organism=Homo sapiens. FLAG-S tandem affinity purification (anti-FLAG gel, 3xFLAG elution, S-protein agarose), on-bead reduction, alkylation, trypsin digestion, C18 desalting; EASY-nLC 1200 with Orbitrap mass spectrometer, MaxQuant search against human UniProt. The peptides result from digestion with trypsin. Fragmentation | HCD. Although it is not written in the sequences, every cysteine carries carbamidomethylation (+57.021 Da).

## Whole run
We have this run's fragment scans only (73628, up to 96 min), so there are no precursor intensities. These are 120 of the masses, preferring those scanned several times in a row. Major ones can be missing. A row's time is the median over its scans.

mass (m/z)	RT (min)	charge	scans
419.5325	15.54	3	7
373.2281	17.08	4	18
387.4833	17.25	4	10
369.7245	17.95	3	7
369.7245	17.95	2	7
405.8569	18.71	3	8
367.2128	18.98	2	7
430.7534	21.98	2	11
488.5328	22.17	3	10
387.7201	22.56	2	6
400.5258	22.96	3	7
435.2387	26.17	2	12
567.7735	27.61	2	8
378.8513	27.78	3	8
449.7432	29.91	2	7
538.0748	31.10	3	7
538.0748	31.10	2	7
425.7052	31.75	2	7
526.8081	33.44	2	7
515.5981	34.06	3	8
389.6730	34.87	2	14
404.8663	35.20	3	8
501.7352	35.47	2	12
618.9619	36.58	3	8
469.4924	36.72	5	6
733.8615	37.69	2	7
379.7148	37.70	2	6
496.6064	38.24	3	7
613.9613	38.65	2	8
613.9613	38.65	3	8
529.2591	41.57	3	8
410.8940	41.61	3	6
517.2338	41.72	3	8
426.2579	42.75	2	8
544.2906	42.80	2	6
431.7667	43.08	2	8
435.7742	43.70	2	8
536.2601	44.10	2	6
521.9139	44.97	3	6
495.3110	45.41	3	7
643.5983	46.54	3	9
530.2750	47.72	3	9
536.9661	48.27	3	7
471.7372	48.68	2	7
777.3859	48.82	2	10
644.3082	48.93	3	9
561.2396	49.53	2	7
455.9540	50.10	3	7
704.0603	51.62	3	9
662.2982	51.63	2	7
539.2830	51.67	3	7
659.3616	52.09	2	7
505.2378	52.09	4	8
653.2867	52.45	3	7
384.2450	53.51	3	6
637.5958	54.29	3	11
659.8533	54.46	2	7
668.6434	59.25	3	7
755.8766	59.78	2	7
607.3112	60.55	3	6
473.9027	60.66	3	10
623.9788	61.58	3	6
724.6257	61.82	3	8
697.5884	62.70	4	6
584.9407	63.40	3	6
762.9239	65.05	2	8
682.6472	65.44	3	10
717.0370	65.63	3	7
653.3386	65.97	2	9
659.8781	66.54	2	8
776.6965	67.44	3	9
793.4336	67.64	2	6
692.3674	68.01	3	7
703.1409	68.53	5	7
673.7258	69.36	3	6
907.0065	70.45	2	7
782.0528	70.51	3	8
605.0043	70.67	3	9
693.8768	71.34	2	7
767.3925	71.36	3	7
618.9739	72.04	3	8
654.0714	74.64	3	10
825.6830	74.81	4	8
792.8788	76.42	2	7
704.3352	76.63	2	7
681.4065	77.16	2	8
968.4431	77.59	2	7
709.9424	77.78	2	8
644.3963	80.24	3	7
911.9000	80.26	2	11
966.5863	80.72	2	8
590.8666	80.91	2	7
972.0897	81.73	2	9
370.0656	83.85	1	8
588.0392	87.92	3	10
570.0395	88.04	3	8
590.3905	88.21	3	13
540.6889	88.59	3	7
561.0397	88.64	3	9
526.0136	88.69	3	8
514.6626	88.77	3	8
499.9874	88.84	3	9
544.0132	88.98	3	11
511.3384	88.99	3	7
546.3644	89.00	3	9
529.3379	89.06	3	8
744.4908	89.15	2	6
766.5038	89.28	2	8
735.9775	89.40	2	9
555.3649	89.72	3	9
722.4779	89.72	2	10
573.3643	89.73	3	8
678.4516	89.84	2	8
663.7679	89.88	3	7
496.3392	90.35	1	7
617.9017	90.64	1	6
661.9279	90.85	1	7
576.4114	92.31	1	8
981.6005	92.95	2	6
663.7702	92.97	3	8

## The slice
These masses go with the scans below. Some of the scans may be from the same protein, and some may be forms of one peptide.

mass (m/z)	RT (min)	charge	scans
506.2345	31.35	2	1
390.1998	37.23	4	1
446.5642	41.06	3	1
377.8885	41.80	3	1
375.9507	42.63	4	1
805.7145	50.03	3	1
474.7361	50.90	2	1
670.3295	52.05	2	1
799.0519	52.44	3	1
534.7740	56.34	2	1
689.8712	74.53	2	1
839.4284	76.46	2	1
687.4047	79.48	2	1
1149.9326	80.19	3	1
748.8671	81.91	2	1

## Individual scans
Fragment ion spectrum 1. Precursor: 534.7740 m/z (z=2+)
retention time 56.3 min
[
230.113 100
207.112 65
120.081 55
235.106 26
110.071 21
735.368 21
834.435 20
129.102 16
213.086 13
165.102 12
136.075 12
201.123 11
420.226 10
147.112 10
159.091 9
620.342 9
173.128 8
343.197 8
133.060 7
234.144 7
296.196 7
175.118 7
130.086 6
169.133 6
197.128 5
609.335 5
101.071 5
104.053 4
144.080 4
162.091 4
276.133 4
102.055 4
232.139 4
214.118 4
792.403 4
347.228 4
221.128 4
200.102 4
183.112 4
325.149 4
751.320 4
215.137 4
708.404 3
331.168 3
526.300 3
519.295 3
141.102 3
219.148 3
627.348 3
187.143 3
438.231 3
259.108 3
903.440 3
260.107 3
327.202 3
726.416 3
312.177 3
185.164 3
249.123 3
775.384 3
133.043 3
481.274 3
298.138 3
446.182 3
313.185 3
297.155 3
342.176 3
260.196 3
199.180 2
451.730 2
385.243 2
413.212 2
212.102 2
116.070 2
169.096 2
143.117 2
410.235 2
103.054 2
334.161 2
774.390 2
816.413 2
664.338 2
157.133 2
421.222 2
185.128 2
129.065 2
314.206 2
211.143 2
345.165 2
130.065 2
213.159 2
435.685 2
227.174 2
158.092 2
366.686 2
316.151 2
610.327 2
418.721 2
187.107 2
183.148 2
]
Top candidate: SFVDTVCLK
Confidence: secure, 99%
Assigned peaks:
mz,ion
147.112,y1 +K
260.196,y2 +L
420.226,y3 +C
519.295,y4 +V
620.342,y5 +T
735.368,y6 +D
834.435,y7 +V
235.106,b2 +SF
129.102,y1-H2O
130.086,y1-NH3
207.112,a2
298.138,VDT-H2O internal
316.151,VDT internal
120.081,Imm-F
133.043,Imm-C(cam)

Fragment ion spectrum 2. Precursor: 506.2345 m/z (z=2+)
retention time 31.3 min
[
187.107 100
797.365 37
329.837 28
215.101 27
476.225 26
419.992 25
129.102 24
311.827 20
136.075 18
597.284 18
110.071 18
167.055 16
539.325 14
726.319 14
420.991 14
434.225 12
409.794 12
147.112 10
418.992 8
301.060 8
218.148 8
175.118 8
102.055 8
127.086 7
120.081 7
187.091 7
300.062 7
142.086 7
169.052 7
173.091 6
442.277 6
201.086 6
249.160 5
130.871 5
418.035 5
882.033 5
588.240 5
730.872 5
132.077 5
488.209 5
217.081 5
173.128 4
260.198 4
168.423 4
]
Top candidate: DVAEYSEAK
Confidence: secure, 99%
Assigned peaks:
mz,ion
147.112,y1 +K
218.148,y2 +A
434.225,y4 +SE
597.284,y5 +Y
726.319,y6 +E
797.365,y7 +A
215.101,b2 +DV
129.102,y1-H2O
187.107,a2
173.091,AE-CO internal
201.086,AE internal
217.081,SE internal
102.055,Imm-E
136.075,Imm-Y

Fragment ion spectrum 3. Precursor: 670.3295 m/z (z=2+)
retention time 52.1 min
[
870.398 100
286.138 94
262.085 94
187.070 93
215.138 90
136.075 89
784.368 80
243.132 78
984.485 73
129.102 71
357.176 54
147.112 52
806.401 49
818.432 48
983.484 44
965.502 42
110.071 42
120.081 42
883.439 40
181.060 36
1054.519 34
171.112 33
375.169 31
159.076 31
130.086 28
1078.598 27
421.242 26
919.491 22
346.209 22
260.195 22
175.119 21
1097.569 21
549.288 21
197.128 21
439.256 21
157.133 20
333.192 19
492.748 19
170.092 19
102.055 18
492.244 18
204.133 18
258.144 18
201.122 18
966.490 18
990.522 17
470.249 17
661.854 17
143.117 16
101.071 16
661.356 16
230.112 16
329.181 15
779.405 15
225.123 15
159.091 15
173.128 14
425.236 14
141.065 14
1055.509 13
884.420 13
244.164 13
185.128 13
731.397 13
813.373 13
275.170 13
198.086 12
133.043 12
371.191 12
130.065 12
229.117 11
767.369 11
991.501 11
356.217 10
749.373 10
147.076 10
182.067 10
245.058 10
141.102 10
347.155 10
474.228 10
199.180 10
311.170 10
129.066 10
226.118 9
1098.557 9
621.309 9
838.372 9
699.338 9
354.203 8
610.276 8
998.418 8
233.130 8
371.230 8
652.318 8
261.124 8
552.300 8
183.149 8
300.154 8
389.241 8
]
Top candidate: GEVALGNM[Oxidation]YELK
Confidence: secure, 99%
Assigned peaks:
mz,ion
147.112,y1 +K
260.195,y2 +L
389.241,y3 +E
552.300,y4 +Y
699.338,y5 +M[Oxidation]
813.373,y6 +N
870.398,y7 +G
983.484,y8 +L
492.244,y8++
1054.519,y9 +A
187.070,b2 +GE
286.138,b3 +V
357.176,b4 +A
129.102,y1-H2O
130.086,y1-NH3
371.230,y3-H2O
806.401,y7-CH4SO
990.522,y9-CH4SO
159.076,a2
258.144,a3
329.181,a4
300.154,EVA internal
102.055,Imm-E
136.075,Imm-Y
492.748,y8++ 13C

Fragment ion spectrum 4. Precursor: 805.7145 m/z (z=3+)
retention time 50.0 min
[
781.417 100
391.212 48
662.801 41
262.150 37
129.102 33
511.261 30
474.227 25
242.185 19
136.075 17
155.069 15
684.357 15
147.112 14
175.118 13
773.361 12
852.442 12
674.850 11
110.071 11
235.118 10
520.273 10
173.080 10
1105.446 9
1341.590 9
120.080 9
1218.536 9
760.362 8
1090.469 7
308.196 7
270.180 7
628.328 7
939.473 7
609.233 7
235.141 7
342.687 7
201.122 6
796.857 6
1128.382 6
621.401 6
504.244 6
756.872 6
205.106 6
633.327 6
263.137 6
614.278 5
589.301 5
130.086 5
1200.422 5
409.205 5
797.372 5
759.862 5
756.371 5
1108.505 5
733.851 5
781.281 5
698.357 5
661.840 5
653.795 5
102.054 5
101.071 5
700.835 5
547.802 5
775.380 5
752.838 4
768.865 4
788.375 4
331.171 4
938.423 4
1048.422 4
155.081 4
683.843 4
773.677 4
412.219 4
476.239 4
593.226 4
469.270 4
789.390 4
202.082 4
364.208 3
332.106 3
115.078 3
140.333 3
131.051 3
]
Top candidate: SRSPT[Phospho]PPSSAGLGSNSAPPIPDSR
Confidence: favoured, 80%
Also possible: SRS[Phospho]PTPPSSAGLGSNSAPPIPDSR (outside chance, 10%)
Assigned peaks, assuming the first:
mz,ion
175.118,y1 +R
262.150,y2 +S
474.227,y4 +PD
684.357,y6 +PI
342.687,y6++
781.417,y7 +P
391.212,y7++
852.442,y8 +A
939.473,y9 +S
331.171,b3 +SRS
609.233,b5 +PT[Phospho]
1048.422,b10
1105.446,b11 +G
1218.536,b12 +L
511.261,b5-H3PO4
504.244,b11-H3PO4++
589.301,b13-H3PO4++
768.865,b17-H3PO4++
202.082,SN internal
308.196,PPI internal
520.273,PPIPD internal

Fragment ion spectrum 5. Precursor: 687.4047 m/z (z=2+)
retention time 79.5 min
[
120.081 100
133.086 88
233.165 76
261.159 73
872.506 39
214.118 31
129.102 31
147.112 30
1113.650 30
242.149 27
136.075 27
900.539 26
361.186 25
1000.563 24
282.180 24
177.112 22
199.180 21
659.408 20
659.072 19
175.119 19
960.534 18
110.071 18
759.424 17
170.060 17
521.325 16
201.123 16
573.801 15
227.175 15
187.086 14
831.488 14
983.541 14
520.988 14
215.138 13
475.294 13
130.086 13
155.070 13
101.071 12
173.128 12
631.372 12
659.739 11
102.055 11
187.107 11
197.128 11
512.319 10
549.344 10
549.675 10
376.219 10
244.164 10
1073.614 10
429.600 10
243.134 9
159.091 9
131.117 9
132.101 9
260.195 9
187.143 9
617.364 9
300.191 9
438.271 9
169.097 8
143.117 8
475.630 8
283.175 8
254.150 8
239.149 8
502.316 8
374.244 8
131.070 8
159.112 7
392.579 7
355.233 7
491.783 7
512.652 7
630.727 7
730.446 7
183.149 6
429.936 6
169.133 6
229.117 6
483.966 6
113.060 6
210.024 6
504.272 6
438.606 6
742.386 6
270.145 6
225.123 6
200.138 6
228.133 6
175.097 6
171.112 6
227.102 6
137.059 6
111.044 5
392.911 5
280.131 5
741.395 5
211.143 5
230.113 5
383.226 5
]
Top candidate: FLLQLQEELLK
Confidence: secure, 99%
Assigned peaks:
mz,ion
147.112,y1 +K
260.195,y2 +L
502.316,y4 +EL
631.372,y5 +E
759.424,y6 +Q
872.506,y7 +L
1000.563,y8 +Q
1113.650,y9 +L
261.159,b2 +FL
374.244,b3 +L
129.102,y1-H2O
130.086,y1-NH3
742.386,y6-NH3
983.541,y8-NH3
491.783,y8-H2O++
233.165,a2
355.233,LLQ internal
101.071,Imm-Q
102.055,Imm-E
120.081,Imm-F

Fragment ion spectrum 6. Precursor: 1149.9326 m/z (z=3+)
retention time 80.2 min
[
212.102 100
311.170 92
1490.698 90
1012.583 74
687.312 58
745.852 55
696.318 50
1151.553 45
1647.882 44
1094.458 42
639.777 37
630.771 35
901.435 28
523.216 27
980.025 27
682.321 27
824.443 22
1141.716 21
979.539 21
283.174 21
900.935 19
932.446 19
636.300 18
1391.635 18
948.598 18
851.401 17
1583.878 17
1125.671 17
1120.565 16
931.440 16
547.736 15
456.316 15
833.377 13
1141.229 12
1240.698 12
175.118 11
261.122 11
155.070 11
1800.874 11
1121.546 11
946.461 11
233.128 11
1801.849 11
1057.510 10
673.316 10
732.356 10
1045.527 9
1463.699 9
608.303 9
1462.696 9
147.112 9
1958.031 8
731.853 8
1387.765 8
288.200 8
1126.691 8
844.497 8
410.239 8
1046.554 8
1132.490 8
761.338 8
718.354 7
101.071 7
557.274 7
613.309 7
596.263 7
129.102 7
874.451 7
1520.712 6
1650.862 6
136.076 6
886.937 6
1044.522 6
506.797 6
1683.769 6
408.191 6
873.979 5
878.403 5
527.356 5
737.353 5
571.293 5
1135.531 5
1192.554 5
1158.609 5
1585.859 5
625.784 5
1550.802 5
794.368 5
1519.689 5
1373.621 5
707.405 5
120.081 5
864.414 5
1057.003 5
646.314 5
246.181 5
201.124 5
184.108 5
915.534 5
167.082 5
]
Top candidate: [Gln->pyro-Glu]-QGPPHINHDDPSLVPNVPYFDLPAGLM[Oxidation]APLVK
Confidence: probable, 90%
Assigned peaks:
mz,ion
147.112,y1 +K
246.181,y2 +V
456.316,y4 +PL
527.356,y5 +A
844.497,y8 +GLM[Oxidation]
915.534,y9 +A
1012.583,y10 +P
506.797,y10++
1125.671,y11 +L
1240.698,y12 +D
1387.765,y13 +F
1647.882,y15 +PY
824.443,y15++
873.979,y16++ +V
1958.031,y18 +PN
979.539,y18++
613.309,b6
864.414,b8 +NH
1094.458,b10 +DD
547.736,b10++
596.263,b11++ +P
639.777,b12++ +S
1391.635,b13 +L
696.318,b13++
1490.698,b14 +V
745.852,b14++
851.401,b16++ +PN
1800.874,b17 +V
900.935,b17++
129.102,y1-H2O
1583.878,y15-CH4SO
630.771,b12-H2O++
1373.621,b13-H2O
687.312,b13-H2O++
1683.769,b16-H2O
184.108,PN-CO internal
201.124,SL internal
212.102,PN internal
233.128,PY-CO internal
261.122,PY internal
311.170,VPN internal
408.191,PYF internal
410.239,VPNV internal
523.216,PYFD internal
557.274,PAGLM[Oxidation]A internal
636.300,PYFDL internal
718.354,PNVPYF internal
101.071,Imm-Q
120.081,Imm-F
136.076,Imm-Y
901.435,b17++ 13C

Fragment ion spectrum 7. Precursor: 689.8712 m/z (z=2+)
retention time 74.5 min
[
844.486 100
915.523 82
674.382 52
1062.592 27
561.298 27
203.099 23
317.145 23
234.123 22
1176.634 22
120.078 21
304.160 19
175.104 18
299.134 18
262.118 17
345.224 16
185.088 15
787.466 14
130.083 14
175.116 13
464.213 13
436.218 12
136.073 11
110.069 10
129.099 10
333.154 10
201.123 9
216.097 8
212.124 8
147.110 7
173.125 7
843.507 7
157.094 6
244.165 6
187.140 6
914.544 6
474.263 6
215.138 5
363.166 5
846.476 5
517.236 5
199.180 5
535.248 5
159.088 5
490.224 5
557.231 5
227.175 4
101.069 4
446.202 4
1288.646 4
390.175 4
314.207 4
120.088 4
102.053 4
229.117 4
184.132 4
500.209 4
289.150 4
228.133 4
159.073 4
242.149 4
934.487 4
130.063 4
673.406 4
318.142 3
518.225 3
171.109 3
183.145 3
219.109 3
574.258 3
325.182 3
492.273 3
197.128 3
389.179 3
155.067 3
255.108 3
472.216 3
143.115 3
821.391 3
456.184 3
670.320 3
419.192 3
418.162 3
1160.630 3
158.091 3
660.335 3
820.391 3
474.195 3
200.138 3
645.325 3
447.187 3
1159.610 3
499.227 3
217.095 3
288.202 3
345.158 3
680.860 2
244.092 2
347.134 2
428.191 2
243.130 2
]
Top candidate: TTNFAGILSQ[Deamidated]GLR
Confidence: secure, 99%
Assigned peaks:
mz,ion
175.116,y1 +R
288.202,y2 +L
345.224,y3 +G
474.263,y4 +Q[Deamidated]
561.298,y5 +S
674.382,y6 +L
787.466,y7 +I
844.486,y8 +G
915.523,y9 +A
1062.592,y10 +F
1176.634,y11 +N
317.145,b3 +TTN
464.213,b4 +F
535.248,b5 +A
158.091,y1-NH3
1159.610,y11-NH3
299.134,b3-H2O
446.202,b4-H2O
447.187,b4-NH3
517.236,b5-H2O
518.225,b5-NH3
574.258,b6-H2O
289.150,a3
436.218,a4
680.860,parent-H2O++
199.180,IL-CO internal
201.123,LS internal
216.097,TN internal
227.175,IL internal
234.123,NF-CO internal
242.149,AGI internal
262.118,NF internal
314.207,ILS internal
333.154,NFA internal
363.166,TNF internal
390.175,NFAG internal
120.078,Imm-F

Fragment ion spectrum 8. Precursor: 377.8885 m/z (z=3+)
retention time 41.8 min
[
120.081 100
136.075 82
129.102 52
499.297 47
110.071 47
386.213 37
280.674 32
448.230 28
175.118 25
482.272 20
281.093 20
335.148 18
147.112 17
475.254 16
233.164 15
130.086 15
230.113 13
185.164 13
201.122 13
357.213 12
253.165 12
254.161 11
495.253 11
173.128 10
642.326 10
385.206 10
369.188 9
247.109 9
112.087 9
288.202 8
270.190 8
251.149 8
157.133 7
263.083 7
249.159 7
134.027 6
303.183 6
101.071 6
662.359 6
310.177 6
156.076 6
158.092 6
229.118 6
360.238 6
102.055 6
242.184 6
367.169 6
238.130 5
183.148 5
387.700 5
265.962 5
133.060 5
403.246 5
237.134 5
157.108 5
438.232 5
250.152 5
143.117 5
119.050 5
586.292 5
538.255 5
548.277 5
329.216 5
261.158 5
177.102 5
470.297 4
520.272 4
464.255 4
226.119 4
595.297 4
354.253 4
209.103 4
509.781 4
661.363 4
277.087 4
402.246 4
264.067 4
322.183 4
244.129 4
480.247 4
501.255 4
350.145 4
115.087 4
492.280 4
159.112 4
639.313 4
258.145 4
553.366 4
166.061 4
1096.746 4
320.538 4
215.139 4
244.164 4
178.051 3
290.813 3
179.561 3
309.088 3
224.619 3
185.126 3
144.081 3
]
Top candidate: LKDLYIRPN
Confidence: secure, 99%
Assigned peaks:
mz,ion
133.060,y1 +N
230.113,y2 +P
386.213,y3 +R
499.297,y4 +I
250.152,y4++
662.359,y5 +Y
509.781,y8++ +KDL
242.184,b2 +LK
357.213,b3 +D
470.297,b4 +L
369.188,y3-NH3
482.272,y4-NH3
329.216,a3
520.272,KDLY internal
112.087,Imm-R-NH3
136.075,Imm-Y

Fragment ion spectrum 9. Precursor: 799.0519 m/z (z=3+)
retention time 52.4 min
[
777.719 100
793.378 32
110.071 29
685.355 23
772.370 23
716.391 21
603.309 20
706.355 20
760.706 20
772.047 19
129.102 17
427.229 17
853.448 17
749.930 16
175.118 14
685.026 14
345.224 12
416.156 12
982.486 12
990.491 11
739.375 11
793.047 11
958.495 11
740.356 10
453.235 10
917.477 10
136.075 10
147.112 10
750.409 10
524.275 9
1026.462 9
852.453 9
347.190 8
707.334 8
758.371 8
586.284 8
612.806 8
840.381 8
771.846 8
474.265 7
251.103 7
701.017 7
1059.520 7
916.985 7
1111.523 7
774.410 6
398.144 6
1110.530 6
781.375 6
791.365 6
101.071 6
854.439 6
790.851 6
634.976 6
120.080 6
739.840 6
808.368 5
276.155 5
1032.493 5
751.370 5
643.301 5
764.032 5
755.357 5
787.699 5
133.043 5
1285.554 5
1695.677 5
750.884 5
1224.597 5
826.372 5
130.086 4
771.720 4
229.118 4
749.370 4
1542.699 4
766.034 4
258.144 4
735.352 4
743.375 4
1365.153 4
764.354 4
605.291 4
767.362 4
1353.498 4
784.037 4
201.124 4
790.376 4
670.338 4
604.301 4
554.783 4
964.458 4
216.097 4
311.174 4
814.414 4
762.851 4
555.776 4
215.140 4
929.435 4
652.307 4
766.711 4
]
Top candidate: DYHM[Oxidation]ERPLLNQEHLEELGR
Confidence: secure, 99%
Assigned peaks:
mz,ion
175.118,y1 +R
345.224,y3 +LG
474.265,y4 +E
603.309,y5 +E
716.391,y6 +L
853.448,y7 +H
427.229,y7++
982.486,y8 +E
555.776,y9++ +Q
1224.597,y10 +N
612.806,y10++
774.410,y13++ +PLL
852.453,y14++ +R
916.985,y15++ +E
990.491,y16++ +M[Oxidation]
706.355,y17+++ +H
760.706,y18+++ +Y
416.156,b3 +DYH
586.284,b9++
643.301,b10++ +N
707.334,b11++ +Q
1542.699,b12 +E
771.846,b12++
840.381,b13++ +H
958.495,y16-CH4SO++
398.144,b3-H2O
762.851,b12-H2O++
251.103,a2
777.719,parent-CH4SO+++
793.047,parent-H2O+++
793.378,parent-NH3+++
101.071,Imm-Q
110.071,Imm-H
136.075,Imm-Y

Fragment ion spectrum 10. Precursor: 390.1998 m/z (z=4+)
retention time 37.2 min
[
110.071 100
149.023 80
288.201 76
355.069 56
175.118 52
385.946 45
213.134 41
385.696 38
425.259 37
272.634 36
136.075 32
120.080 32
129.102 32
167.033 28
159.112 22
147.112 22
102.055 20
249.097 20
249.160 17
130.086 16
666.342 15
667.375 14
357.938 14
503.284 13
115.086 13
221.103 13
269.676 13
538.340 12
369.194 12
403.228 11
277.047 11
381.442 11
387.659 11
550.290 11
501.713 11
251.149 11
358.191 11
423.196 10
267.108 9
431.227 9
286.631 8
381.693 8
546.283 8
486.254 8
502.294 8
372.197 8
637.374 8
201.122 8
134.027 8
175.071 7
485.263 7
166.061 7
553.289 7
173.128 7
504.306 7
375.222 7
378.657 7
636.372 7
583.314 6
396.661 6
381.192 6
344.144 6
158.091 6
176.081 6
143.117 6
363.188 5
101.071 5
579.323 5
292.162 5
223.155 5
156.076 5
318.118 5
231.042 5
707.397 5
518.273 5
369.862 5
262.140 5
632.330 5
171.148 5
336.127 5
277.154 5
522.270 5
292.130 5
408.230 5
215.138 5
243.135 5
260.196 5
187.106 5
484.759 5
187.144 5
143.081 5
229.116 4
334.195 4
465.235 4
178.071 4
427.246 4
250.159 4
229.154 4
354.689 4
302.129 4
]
Top candidate: EHSVHDSVELHLR
Confidence: secure, 99%
Assigned peaks:
mz,ion
175.118,y1 +R
288.201,y2 +L
425.259,y3 +H
213.134,y3++
538.340,y4 +L
269.676,y4++
334.195,y5++ +E
427.246,y7++ +SV
484.759,y8++ +D
553.289,y9++ +H
369.194,y9+++
431.227,y11+++ +SV
357.938,y12++++ +H
267.108,b2 +EH
396.661,b7++
158.091,y1-NH3
408.230,y3-NH3
249.097,b2-H2O
336.127,b3-H2O
286.631,b5-H2O++
344.144,b6-H2O++
387.659,b7-H2O++
501.713,b9-H2O++
102.055,a1
385.696,parent-H2O++++
159.112,SV-CO internal
187.106,SV internal
201.122,VE-CO internal
215.138,EL-CO internal
223.155,LH-CO internal
229.116,VE internal
243.135,EL internal
251.149,LH internal
110.071,Imm-H
358.191,y12++++ 13C
385.946,parent-H2O++++ 13C

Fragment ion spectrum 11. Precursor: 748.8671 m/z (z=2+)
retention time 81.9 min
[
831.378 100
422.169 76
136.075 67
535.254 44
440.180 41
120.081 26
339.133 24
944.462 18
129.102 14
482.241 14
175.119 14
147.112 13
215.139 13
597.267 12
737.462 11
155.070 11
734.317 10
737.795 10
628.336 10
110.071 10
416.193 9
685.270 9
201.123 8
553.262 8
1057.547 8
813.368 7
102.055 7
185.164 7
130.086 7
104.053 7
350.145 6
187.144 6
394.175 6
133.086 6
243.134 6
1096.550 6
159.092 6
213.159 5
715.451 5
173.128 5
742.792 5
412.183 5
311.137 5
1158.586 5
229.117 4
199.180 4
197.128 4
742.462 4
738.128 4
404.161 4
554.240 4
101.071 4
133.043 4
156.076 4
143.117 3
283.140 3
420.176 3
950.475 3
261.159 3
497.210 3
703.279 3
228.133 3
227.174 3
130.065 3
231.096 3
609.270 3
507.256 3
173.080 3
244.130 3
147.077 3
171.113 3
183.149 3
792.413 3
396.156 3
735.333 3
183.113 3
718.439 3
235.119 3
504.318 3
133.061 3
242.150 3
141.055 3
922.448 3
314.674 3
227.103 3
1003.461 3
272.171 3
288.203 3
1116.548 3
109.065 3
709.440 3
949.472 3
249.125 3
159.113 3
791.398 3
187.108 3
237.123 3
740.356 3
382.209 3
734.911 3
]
Top candidate: [Formyl]-FYTLIPHDFGMK
Confidence: probable, 90%
Assigned peaks:
mz,ion
147.112,y1 +K
482.241,y4 +FGM
597.267,y5 +D
831.378,y7 +PH
416.193,y7++
944.462,y8 +I
1057.547,y9 +L
1158.586,y10 +T
339.133,b2 +[Formyl]-FY
440.180,b3 +T
553.262,b4 +L
129.102,y1-H2O
130.086,y1-NH3
813.368,y7-H2O
422.169,b3-H2O
535.254,b4-H2O
311.137,a2
412.183,a3
740.356,parent-NH3++
187.144,TL-CO internal
197.128,TL-H2O internal
199.180,LI-CO internal
215.139,TL internal
227.174,LI internal
235.119,PH internal
350.145,PHD internal
497.210,PHDF internal
685.270,PHDFGM internal
104.053,Imm-M
110.071,Imm-H
120.081,Imm-F
136.075,Imm-Y

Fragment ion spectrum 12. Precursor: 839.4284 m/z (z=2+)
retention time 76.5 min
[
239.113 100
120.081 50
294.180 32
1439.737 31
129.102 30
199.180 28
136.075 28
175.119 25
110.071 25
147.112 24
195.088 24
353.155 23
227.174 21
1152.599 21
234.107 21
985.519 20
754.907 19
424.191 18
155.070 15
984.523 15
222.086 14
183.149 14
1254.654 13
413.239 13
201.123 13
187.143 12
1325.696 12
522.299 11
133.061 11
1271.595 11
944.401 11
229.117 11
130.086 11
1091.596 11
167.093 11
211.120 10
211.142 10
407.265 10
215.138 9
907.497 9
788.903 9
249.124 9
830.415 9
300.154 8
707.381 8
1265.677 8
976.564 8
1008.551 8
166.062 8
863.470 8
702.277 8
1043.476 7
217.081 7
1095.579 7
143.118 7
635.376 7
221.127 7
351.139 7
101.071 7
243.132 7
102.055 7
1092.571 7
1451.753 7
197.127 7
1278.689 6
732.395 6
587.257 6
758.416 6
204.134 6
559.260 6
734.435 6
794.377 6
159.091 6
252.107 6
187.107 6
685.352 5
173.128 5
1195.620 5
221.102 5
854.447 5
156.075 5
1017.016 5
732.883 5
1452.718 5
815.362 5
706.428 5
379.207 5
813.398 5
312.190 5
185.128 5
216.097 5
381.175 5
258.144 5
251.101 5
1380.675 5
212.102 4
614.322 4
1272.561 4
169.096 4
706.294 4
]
Top candidate: THNAYDLEVIDIFK
Confidence: secure, 99%
Assigned peaks:
mz,ion
147.112,y1 +K
294.180,y2 +F
407.265,y3 +I
522.299,y4 +D
635.376,y5 +I
734.435,y6 +V
863.470,y7 +E
976.564,y8 +L
1091.596,y9 +D
1254.654,y10 +Y
1325.696,y11 +A
1439.737,y12 +N
788.903,y13++ +H
239.113,b2 +TH
353.155,b3 +N
424.191,b4 +A
587.257,b5 +Y
702.277,b6 +D
815.362,b7 +L
944.401,b8 +E
1043.476,b9 +V
1271.595,b11 +ID
129.102,y1-H2O
130.086,y1-NH3
221.102,b2-H2O
211.120,a2
559.260,a5
830.415,parent-H2O++
201.123,DL-CO internal
215.138,LE-CO internal
229.117,DL internal
243.132,LE internal
252.107,HN internal
102.055,Imm-E
110.071,Imm-H
120.081,Imm-F
136.075,Imm-Y

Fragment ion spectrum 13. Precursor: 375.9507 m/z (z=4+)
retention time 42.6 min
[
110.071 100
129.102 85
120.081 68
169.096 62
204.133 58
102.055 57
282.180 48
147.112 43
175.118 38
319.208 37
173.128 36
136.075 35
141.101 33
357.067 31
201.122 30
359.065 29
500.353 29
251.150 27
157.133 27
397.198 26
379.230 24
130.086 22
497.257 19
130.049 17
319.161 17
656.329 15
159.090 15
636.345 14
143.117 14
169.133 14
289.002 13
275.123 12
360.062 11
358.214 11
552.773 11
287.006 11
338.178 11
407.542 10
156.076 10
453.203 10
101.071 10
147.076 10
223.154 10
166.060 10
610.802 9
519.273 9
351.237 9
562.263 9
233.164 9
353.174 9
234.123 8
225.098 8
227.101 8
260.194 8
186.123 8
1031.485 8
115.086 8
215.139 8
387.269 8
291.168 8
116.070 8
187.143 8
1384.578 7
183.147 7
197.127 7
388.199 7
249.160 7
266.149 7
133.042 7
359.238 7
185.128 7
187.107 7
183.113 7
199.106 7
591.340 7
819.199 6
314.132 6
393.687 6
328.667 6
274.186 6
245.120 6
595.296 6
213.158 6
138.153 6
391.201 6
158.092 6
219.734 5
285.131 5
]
Top candidate: PALPESLHHSLDGK
Confidence: secure, 99%
Assigned peaks:
mz,ion
147.112,y1 +K
204.133,y2 +G
319.161,y3 +D
519.273,y5 +SL
656.329,y6 +H
328.667,y6++
397.198,y7++ +H
497.257,y9++ +SL
169.096,b2 +PA
282.180,b3 +L
379.230,b4 +P
129.102,y1-H2O
130.086,y1-NH3
186.123,y2-H2O
187.107,y2-NH3
552.773,y10-H2O++
141.101,a2
351.237,a4
314.132,PES internal
338.178,SLH internal
453.203,HSLD internal
102.055,Imm-E
110.071,Imm-H

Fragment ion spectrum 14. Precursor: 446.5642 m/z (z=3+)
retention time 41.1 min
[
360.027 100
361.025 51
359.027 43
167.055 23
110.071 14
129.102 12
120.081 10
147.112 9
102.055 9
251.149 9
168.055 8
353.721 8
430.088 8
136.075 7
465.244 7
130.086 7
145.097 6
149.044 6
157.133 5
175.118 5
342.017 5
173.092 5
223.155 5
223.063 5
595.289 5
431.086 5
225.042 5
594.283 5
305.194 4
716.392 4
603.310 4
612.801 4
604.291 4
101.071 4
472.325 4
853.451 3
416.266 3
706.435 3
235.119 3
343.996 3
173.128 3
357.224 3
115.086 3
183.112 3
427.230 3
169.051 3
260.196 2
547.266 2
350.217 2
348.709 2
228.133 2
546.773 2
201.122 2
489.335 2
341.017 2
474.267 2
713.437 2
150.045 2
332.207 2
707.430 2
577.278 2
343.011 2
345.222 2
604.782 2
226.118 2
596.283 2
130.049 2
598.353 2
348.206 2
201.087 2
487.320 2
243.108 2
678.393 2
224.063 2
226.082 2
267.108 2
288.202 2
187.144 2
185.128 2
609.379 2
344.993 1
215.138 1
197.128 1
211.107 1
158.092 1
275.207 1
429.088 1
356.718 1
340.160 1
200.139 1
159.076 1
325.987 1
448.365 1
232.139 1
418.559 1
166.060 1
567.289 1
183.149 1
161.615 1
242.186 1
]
Relative to scan 9, the neutral mass is about 1057.46 Da lighter. Shared peaks include scan 9's y1, y3, y4, y5, y6, y7, y7++ and y10++.
Top candidate: LNQEHLEELGR
Confidence: probable, 90%
Assigned peaks:
mz,ion
175.118,y1 +R
232.139,y2 +G
345.222,y3 +L
474.267,y4 +E
603.310,y5 +E
716.392,y6 +L
853.451,y7 +H
427.230,y7++
612.801,y10++ +NQE
228.133,b2 +LN
158.092,y1-NH3
546.773,y9-H2O++
547.266,y9-NH3++
211.107,b2-NH3
200.139,a2
101.071,Imm-Q
102.055,Imm-E
110.071,Imm-H

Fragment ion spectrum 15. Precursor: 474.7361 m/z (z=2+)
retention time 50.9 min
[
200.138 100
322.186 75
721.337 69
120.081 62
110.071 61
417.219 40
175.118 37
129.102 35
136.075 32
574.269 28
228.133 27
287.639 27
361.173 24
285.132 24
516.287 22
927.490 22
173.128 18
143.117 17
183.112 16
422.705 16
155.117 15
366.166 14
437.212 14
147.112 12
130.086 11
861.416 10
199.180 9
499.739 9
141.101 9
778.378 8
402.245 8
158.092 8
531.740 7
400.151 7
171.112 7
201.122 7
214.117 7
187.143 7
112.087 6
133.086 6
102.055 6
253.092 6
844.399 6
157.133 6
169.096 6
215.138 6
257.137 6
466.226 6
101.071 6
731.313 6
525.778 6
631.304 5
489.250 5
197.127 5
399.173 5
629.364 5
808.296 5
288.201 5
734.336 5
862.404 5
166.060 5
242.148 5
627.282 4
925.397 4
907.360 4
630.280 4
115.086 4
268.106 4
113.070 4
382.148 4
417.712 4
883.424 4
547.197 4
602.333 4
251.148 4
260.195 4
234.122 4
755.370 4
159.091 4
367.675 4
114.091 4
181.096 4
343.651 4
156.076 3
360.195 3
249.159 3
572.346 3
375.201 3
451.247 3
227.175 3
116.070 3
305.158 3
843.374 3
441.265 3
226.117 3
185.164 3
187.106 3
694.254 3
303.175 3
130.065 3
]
Top candidate: NIFHDFR
Confidence: secure, 99%
Assigned peaks:
mz,ion
175.118,y1 +R
322.186,y2 +F
437.212,y3 +D
574.269,y4 +H
287.639,y4++
721.337,y5 +F
361.173,y5++
417.712,y6++ +I
228.133,b2 +NI
375.201,b3 +F
627.282,b5 +HD
158.092,y1-NH3
305.158,y2-NH3
200.138,a2
466.226,parent-NH3++
253.092,HD internal
257.137,FH-CO internal
285.132,FH internal
110.071,Imm-H
112.087,Imm-R-NH3
120.081,Imm-F
Likely co-fragmented peptide: VNFHM[Oxidation]FDVGGQR, 3+, precursor 474.89. Ions: b2 214.117, y2 303.175, y3 360.195, y4 417.219, y5 516.287, y7 778.378

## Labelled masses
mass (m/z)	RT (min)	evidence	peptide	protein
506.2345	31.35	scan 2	DVAEYSEAK	SLC26A6
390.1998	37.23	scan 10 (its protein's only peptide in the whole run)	EHSVHDSVELHLR	SENP1 (rests on one peptide)
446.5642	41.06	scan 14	LNQEHLEELGR	SLC26A6
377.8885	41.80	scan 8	LKDLYIRPN	SUPT16H
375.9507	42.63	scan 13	PALPESLHHSLDGK	QSOX2
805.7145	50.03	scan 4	SRSPT[Phospho]PPSSAGLGSNSAPPIPDSR (site uncertain)	CHERP
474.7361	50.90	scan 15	NIFHDFR	SLC26A6
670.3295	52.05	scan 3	GEVALGNM[Oxidation]YELK	PARP1
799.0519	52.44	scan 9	DYHM[Oxidation]ERPLLNQEHLEELGR	SLC26A6
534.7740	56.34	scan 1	SFVDTVCLK	SLC26A6
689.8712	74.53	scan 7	TTNFAGILSQ[Deamidated]GLR	PARP1
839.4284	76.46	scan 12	THNAYDLEVIDIFK	PARP1
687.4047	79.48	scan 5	FLLQLQEELLK	SUPT16H
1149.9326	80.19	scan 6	[Gln->pyro-Glu]-QGPPHINHDDPSLVPNVPYFDLPAGLM[Oxidation]APLVK	CHERP
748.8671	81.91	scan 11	[Formyl]-FYTLIPHDFGMK	PARP1

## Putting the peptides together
- Scans 1, 2, 9, 14 and 15: 5 peptides of Solute carrier family 26 member 6 (SLC26A6, Q9BXS9). These scans cover residues 28-46, 527-535, 679-687 and 691-697 of its 759 residues.
- Scans 3, 7, 11 and 12: 4 peptides of Poly [ADP-ribose] polymerase 1 (PARP1, P09874). These scans cover residues 736-747, 825-838, 866-878 and 922-933 of its 1014 residues.
- Scans 4 and 6: 2 peptides of Calcium homeostasis endoplasmic reticulum protein (CHERP, Q8IWX8). These scans cover residues 629-660 and 815-838 of its 916 residues.
- Scans 5 and 8: 2 peptides of FACT complex subunit SPT16 (SUPT16H, Q9Y5B9). These scans cover residues 304-314 and 662-670 of its 1047 residues.